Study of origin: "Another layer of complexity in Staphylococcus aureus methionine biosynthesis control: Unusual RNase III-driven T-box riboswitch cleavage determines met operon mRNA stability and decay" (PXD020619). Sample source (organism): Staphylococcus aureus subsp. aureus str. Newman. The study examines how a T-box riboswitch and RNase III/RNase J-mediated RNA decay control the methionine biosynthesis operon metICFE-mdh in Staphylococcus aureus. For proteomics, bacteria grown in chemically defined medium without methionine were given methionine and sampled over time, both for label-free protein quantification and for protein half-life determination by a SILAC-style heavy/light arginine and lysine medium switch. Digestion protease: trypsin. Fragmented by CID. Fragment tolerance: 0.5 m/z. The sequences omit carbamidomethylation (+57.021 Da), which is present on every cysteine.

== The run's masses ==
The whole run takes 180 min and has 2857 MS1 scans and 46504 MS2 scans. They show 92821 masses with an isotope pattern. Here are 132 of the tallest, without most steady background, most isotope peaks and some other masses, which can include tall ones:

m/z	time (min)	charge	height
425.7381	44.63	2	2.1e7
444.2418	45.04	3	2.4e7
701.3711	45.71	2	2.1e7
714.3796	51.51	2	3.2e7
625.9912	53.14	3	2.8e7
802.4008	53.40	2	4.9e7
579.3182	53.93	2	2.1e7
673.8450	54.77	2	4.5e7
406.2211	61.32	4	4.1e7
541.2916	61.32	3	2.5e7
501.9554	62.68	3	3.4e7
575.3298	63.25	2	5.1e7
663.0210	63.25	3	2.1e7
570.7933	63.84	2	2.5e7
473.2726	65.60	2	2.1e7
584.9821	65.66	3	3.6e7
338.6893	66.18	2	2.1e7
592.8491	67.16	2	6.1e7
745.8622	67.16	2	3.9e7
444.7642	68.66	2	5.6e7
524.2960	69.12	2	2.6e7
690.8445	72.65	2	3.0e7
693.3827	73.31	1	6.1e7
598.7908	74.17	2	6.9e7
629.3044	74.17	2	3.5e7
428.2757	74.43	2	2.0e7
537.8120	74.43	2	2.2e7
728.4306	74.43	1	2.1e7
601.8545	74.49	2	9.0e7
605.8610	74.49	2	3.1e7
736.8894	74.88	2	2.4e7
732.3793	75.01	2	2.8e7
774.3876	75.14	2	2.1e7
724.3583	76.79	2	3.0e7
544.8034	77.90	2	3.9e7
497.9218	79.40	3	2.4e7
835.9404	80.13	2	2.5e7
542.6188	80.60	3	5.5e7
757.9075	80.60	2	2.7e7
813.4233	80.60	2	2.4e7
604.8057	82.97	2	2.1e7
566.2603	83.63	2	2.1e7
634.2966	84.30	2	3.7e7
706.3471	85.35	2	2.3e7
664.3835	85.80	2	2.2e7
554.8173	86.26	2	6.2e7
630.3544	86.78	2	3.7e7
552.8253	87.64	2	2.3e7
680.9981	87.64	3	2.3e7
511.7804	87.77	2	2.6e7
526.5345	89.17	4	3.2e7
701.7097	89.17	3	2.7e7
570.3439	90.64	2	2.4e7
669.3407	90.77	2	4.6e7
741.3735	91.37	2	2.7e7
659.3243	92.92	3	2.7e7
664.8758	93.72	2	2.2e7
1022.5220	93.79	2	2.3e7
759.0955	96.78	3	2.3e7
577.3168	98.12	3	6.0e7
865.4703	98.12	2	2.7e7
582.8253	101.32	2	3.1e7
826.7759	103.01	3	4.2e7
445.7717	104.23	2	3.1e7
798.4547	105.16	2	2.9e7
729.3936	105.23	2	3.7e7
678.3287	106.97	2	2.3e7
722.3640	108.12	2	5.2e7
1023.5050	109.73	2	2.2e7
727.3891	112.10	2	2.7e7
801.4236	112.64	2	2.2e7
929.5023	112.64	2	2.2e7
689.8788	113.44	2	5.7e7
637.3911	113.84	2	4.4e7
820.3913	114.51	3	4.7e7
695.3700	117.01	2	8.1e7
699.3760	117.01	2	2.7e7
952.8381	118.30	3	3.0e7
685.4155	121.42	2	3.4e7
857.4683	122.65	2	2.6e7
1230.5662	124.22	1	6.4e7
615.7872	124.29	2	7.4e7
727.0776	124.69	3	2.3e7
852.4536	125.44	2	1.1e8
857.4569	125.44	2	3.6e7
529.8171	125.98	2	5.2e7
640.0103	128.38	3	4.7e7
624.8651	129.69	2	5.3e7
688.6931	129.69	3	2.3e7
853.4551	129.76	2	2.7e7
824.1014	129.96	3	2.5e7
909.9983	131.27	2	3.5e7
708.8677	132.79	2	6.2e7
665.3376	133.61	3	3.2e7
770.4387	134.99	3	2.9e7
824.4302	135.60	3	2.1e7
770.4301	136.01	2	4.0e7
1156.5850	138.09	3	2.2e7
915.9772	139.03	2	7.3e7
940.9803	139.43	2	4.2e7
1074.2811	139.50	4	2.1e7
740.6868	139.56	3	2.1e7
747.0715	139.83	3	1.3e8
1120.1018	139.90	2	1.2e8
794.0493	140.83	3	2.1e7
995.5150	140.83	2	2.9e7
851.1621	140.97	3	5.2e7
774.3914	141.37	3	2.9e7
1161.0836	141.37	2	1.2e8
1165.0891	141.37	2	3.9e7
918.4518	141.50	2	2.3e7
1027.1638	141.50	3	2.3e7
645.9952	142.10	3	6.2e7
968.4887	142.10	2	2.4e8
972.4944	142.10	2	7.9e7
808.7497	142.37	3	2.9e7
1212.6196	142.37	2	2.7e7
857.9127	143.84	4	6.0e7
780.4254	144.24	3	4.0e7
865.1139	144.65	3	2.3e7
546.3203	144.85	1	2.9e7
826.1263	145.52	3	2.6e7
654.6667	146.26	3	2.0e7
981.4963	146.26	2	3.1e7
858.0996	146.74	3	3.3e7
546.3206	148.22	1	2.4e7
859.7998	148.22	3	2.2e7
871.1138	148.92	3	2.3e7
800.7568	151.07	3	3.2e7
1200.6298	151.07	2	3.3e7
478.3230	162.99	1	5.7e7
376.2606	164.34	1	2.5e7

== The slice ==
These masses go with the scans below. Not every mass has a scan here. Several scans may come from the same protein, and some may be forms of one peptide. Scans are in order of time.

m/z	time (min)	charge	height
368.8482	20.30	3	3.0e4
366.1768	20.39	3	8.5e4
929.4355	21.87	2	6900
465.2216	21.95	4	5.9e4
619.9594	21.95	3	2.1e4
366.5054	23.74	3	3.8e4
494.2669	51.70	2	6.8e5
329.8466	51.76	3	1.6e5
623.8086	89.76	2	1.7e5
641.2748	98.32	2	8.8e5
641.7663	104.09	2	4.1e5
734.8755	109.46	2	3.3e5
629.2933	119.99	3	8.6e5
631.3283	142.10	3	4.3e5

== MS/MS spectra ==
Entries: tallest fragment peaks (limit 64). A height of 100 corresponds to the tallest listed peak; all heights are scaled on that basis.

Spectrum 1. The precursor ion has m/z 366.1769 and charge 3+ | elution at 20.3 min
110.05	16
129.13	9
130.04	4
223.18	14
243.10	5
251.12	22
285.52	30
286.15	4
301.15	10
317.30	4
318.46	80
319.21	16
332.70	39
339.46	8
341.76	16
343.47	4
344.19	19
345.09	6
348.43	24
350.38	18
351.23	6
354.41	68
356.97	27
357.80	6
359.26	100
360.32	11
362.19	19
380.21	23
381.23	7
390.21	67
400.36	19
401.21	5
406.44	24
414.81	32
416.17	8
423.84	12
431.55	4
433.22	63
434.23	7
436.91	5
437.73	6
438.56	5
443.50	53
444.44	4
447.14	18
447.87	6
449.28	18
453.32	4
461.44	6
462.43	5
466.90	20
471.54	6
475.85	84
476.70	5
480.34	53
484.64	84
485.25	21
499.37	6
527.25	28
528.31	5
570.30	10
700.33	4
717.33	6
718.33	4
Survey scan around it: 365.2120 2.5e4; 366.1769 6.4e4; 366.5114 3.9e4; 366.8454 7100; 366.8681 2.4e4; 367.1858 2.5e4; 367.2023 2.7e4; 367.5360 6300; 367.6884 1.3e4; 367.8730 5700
Putative peptide: HIEFHDNGK [99%]
From: Uncharacterized protein SAV1921 (SAV1921, Q99SW6)
Fragment annotation:
359.26 → y6²⁺
475.85 → b8²⁺
390.21 → b6²⁺
433.22 → y4
480.34 → y8²⁺
332.70 → b5²⁺
285.52 → y5²⁺
527.25 → b4
380.21 → b3
251.12 → b2
466.90 → b8-H2O²⁺
362.19 → b3-H2O
447.14 → b7²⁺
110.05 → H immonium
223.18 → a2
423.84 → y7²⁺
570.30 → y5
301.15 → y3-NH3
129.13 → y1-H2O
416.17 → y4-NH3
434.23 → y4 M+1
717.33 → y6
528.31 → b4 M+1
700.33 → y6-NH3

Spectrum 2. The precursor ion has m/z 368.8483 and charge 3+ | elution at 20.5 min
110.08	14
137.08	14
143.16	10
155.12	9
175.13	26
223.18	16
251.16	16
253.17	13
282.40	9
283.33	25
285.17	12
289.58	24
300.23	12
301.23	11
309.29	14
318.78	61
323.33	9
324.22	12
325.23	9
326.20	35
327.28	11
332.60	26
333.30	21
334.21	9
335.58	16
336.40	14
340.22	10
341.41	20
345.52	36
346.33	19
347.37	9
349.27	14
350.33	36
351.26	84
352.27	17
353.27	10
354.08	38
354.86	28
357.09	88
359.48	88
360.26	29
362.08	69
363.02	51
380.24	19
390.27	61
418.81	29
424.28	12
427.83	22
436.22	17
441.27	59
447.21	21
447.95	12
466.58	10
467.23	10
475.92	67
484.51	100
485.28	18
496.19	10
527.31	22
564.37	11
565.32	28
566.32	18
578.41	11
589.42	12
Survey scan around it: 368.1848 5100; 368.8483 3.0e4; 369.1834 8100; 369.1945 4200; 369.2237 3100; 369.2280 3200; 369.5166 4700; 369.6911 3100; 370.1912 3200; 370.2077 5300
Against scan 1, the neutral mass is about 8.01 Da heavier. Recurring here: that scan's b2, b3, b4, b6²⁺, b7²⁺ and b8²⁺. Moved by the same mass, divided by the ion's charge: that scan's y4 to 441.27, y5 to 578.41, y7²⁺ to 427.83, y8²⁺ to 484.51.
Putative peptide: HIEFHDNGK(+8) [99%]
From: Uncharacterized protein SAV1921 (SAV1921, Q99SW6)
Fragment annotation:
484.51 → y8²⁺
475.92 → b8²⁺
390.27 → b6²⁺
441.27 → y4
326.20 → y3
527.31 → b4
427.83 → y7²⁺
447.21 → b7²⁺
380.24 → b3
251.16 → b2
223.18 → a2
110.08 → H immonium
578.41 → y5
155.12 → y1

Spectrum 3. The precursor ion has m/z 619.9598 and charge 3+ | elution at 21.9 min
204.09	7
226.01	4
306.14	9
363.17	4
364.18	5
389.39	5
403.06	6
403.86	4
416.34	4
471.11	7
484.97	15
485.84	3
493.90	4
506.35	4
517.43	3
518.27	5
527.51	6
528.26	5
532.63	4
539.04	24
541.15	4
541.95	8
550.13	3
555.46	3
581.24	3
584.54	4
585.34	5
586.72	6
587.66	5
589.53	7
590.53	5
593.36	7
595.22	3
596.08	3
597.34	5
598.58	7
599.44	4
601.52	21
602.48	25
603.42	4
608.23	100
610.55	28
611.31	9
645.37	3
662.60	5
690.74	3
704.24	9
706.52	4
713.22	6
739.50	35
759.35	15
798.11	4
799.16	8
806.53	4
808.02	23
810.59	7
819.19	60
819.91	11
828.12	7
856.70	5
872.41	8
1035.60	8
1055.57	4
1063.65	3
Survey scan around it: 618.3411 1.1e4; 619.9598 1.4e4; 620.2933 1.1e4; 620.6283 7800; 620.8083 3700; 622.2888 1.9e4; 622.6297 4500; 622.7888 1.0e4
Putative peptide: QDHPHAHYINQTPDGK [99%]
From: Uncharacterized protein SAV1921 (SAV1921, Q99SW6)
Fragment annotation:
819.19 → b14-H2O²⁺
739.50 → y13²⁺
539.04 → y14³⁺
808.02 → y14²⁺
759.35 → y7
484.97 → b8-H2O²⁺
872.41 → y8
1035.60 → y9
204.09 → y2
586.72 → y10²⁺
518.27 → y9²⁺
363.17 → b3-H2O
416.34 → y4
645.37 → y6

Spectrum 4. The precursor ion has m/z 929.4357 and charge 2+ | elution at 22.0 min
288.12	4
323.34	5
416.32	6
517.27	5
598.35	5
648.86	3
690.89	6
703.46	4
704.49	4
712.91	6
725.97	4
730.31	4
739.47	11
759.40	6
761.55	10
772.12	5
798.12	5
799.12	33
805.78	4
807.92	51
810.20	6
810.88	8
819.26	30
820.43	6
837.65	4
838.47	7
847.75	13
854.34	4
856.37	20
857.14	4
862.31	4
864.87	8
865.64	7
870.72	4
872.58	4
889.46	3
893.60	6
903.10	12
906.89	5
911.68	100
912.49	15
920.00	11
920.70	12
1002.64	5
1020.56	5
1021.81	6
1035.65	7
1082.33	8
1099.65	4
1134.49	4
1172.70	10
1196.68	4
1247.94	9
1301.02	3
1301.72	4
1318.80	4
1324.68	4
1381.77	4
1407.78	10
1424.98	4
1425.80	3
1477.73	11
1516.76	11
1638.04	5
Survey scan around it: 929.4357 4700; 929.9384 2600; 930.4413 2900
Same neutral mass as scan 3, at another charge and at about the same time. Recurring here: scan 3's y4, y7, y8, y9, y13²⁺ and y14²⁺.
Putative peptide: QDHPHAHYINQTPDGK [99%]
From: Uncharacterized protein SAV1921 (SAV1921, Q99SW6)
Fragment annotation:
807.92 → y14²⁺
799.12 → y14-H2O²⁺
856.37 → b15²⁺ or y15-H2O²⁺
920.70 → p-H2O²⁺
739.47 → y13²⁺
1477.73 → y13
1172.70 → y10
761.55 → b13-H2O²⁺
1035.65 → y9
690.89 → y12²⁺
759.40 → y7
416.32 → y4
517.27 → y5
598.35 → b5-NH3
1196.68 → b10-NH3
1099.65 → b9
872.58 → y8
1324.68 → b11-NH3

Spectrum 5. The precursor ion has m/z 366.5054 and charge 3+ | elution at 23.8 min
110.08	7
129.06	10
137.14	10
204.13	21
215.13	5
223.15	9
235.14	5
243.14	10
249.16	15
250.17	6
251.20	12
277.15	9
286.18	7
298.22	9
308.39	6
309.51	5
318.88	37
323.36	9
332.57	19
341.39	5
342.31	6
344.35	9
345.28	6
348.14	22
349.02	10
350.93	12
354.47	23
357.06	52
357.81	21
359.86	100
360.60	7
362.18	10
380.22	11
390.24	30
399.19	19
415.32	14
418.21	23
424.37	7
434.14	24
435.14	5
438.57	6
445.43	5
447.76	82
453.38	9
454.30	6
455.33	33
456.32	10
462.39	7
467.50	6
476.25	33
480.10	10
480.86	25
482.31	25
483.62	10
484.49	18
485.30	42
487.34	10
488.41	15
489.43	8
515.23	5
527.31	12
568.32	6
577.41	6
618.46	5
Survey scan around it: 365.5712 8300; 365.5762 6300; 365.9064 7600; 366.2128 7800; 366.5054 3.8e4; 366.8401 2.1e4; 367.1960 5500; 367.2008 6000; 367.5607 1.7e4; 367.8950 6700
Relative to scan 1, the neutral mass is about 0.99 Da heavier. Recurring here: scan 1's b2, b3, b4, b5²⁺, b6²⁺ and b8²⁺.
Putative peptide: HIEFHDN(deam)GK [99%]
From: Uncharacterized protein SAV1921 (SAV1921, Q99SW6)
Fragment annotation:
359.86 → y6²⁺
447.76 → b7²⁺
476.25 → b8²⁺
390.24 → b6²⁺
480.86 → y8²⁺
434.14 → y4
204.13 → y2
332.57 → b5²⁺
251.20 → b2
527.31 → b4
380.22 → b3
129.06 → y1-H2O
362.18 → b3-H2O
223.15 → a2
424.37 → y7²⁺
286.18 → y5²⁺
435.14 → y4 M+1

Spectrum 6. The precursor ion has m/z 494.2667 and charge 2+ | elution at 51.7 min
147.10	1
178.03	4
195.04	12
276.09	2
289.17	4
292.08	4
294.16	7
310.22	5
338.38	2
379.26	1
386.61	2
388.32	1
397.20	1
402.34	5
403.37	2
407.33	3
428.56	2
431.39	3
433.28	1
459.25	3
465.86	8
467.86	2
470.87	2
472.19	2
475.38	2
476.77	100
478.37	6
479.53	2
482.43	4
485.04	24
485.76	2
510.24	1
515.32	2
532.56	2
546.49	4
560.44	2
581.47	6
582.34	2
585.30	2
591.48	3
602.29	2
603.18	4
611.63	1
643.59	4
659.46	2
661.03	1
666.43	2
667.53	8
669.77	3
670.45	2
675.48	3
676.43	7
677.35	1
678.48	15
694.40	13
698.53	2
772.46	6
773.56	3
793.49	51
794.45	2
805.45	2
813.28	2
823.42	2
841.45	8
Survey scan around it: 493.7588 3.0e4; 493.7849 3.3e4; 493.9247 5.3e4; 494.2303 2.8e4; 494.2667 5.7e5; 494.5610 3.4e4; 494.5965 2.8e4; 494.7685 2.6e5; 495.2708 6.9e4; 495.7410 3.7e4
Putative peptide: GHDSIAIFK [99%]
From: Uncharacterized protein SAV1921 (SAV1921, Q99SW6)
Fragment annotation:
793.49 → y7
485.04 → p-H2O²⁺
678.48 → y6
694.40 → b7
195.04 → b2
465.86 → y8²⁺
841.45 → b8
294.16 → y2
676.43 → b7-H2O
478.37 → y4
310.22 → b3
292.08 → b3-H2O
407.33 → y3
591.48 → y5
823.42 → b8-H2O
794.45 → y7 M+1
479.53 → y4 M+1
677.35 → b7-H2O M+1

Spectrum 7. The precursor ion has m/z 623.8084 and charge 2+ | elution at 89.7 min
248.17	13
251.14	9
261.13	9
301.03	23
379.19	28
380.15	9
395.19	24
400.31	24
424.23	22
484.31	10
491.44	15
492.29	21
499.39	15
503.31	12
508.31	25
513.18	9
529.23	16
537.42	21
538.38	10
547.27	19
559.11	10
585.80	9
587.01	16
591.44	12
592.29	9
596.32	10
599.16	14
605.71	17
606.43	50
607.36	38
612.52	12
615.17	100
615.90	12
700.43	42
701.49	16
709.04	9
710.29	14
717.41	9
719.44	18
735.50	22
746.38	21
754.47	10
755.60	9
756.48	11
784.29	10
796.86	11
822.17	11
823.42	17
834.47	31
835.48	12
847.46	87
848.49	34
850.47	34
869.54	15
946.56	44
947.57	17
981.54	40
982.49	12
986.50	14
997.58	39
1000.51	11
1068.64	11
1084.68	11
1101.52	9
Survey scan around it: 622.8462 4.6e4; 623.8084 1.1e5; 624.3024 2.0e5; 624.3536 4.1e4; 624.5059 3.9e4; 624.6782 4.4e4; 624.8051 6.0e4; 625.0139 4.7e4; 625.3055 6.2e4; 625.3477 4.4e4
Putative peptide: DGQVFYLYNK [99%]
From: Transcription-repair-coupling factor (mfd, Q99WA0)
Fragment annotation:
615.17 → p-H2O²⁺
847.46 → y6
946.56 → y7
700.43 → y5
848.49 → y6 M+1
400.31 → b4
301.03 → b3
424.23 → y3
537.42 → y4
547.27 → b5
823.42 → b7
947.57 → y7 M+1
701.49 → y5 M+1
529.23 → b5-H2O
710.29 → b6
986.50 → b8
538.38 → y4 M+1
261.13 → y2

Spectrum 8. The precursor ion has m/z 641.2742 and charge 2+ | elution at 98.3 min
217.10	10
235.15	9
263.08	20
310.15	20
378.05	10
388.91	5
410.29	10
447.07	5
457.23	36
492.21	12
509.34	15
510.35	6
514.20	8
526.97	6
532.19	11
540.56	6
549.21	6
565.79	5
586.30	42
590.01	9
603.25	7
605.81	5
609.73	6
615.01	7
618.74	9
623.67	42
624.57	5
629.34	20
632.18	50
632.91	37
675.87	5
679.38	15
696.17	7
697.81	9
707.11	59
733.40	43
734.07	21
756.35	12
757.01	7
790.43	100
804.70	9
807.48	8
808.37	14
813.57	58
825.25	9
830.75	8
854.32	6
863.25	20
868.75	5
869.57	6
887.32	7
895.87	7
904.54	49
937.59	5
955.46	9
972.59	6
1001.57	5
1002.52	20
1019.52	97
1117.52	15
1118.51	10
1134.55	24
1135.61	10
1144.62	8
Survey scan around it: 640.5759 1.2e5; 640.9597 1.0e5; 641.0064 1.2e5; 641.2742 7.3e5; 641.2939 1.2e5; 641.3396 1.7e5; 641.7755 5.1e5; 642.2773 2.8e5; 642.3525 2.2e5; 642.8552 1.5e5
Putative peptide: FDDNGFEFYK [99%]
From: Uncharacterized protein SAV1921 (SAV1921, Q99SW6)
Fragment annotation:
790.43 → y6
1019.52 → y8
632.18 → p-H2O²⁺
904.54 → y7
733.40 → y5
586.30 → y4
457.23 → y3
1134.55 → y9
310.15 → y2
263.08 → b2
1002.52 → y8-NH3
1117.52 → y9-NH3 or b9-H2O
808.37 → b7-NH3
492.21 → b4
532.19 → b5-NH3
1135.61 → y9 M+1
378.05 → b3
235.15 → a2
825.25 → b7
955.46 → b8-NH3
696.17 → b6
549.21 → b5
1001.57 → y8-H2O

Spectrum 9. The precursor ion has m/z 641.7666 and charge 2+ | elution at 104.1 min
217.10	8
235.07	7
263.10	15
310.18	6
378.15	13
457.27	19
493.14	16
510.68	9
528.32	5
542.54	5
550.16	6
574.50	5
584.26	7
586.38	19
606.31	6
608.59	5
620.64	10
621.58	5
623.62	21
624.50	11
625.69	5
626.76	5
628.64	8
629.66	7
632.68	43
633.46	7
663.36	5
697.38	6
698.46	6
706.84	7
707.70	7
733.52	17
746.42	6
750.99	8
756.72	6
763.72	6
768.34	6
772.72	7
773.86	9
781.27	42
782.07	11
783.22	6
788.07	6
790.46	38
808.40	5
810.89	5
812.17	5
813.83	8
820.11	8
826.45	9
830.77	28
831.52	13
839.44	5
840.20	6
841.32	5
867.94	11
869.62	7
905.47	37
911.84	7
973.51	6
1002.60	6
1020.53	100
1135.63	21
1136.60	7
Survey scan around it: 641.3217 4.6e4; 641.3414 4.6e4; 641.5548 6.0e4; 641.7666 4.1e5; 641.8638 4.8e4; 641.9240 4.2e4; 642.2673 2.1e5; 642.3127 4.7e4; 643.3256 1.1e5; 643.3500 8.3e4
Relative to scan 8, this peptide measures about 0.98 Da heavier. Recurring here: that scan's b2, b3, y2, y3, y4, y5 and y6.
Putative peptide: FDDN(deam)GFEFYK [99%]
From: Uncharacterized protein SAV1921 (SAV1921, Q99SW6)
Fragment annotation:
1020.53 → y8
632.68 → p-H2O²⁺
790.46 → y6
905.47 → y7
1135.63 → y9
457.27 → y3
586.38 → y4
733.52 → y5
493.14 → b4
263.10 → b2
378.15 → b3
510.68 → y8²⁺
826.45 → b7
235.07 → a2
973.51 → b8
550.16 → b5
697.38 → b6
310.18 → y2
1002.60 → y8-H2O
808.40 → b7-H2O

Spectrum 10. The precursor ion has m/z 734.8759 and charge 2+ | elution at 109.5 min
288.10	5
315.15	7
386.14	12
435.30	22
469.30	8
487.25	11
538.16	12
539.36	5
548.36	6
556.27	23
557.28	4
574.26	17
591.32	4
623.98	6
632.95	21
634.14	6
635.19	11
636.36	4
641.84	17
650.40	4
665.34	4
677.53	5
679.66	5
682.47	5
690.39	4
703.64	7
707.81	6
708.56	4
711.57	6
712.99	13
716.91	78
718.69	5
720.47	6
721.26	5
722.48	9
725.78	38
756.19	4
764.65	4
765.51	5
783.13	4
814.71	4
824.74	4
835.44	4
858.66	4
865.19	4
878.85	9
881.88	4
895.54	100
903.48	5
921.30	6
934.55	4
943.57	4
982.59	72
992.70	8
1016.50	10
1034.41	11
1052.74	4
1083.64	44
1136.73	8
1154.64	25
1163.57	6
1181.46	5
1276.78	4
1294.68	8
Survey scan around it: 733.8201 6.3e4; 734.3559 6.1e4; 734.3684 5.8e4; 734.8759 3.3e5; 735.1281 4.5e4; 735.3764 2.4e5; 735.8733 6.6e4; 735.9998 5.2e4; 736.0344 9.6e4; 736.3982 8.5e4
Putative peptide: DAQATSPYSIFIR [99%]
From: Glyoxalase-like domain-containing protein (NWMN_2164, A0A0H3K9Z4)
Fragment annotation:
895.54 → y7
982.59 → y8
1083.64 → y9
725.78 → p-H2O²⁺
1154.64 → y10
556.27 → b6-H2O
435.30 → y3
632.95 → y11-H2O²⁺
641.84 → y11²⁺
574.26 → b6
386.14 → b4
1034.41 → b10
487.25 → b5
1016.50 → b10-H2O
1294.68 → b12
469.30 → b5-H2O
315.15 → b3
1163.57 → b11-H2O
921.30 → b9
548.36 → y4
903.48 → b9-H2O
288.10 → y2
1181.46 → b11
677.53 → y12²⁺
1276.78 → b12-H2O

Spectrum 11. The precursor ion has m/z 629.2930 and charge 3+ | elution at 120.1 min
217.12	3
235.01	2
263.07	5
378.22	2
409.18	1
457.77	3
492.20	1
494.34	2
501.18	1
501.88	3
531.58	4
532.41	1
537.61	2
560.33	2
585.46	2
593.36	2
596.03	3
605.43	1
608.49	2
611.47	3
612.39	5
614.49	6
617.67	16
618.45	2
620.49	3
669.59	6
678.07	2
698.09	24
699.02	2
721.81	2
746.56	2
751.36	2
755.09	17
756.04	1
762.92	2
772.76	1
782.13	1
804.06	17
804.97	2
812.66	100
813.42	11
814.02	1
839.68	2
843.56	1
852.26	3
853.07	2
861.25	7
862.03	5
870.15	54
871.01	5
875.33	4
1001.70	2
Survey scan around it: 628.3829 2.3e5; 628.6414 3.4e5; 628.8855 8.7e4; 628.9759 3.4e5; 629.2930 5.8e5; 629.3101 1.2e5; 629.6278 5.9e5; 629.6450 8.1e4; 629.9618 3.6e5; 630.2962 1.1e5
Putative peptide: FDDNGFEFYKESLFK [99%]
From: Uncharacterized protein SAV1921 (SAV1921, Q99SW6)
Fragment annotation:
812.66 → y13²⁺
870.15 → y14²⁺
698.09 → y11²⁺
755.09 → y12²⁺
669.59 → y10²⁺
263.07 → b2
531.58 → y8²⁺
596.03 → y9²⁺
457.77 → y7²⁺
751.36 → y6

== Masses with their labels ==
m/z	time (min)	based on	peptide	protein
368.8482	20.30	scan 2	HIEFHDNGK(+8)	SAV1921
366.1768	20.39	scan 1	HIEFHDNGK	SAV1921
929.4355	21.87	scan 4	QDHPHAHYINQTPDGK	SAV1921
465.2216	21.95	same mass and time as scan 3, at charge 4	QDHPHAHYINQTPDGK	SAV1921
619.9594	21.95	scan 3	QDHPHAHYINQTPDGK	SAV1921
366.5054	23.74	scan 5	HIEFHDN(deam)GK	SAV1921
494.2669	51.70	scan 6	GHDSIAIFK	SAV1921
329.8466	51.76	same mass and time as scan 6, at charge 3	GHDSIAIFK	SAV1921
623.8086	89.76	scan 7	DGQVFYLYNK	mfd
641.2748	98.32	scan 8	FDDNGFEFYK	SAV1921
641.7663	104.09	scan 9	FDDN(deam)GFEFYK	SAV1921
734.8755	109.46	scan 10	DAQATSPYSIFIR	Glyoxalase-like domain-containing protein (A0A0H3K9Z4)
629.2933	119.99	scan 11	FDDNGFEFYKESLFK	SAV1921
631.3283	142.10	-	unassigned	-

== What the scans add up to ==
- Scans 1, 2, 3, 4, 5, 6, 8, 9 and 11: 5 peptides of Uncharacterized protein SAV1921 (SAV1921, Q99SW6). These scans cover residues 141-156, 173-187, 194-202 and 261-269 of its 342 residues.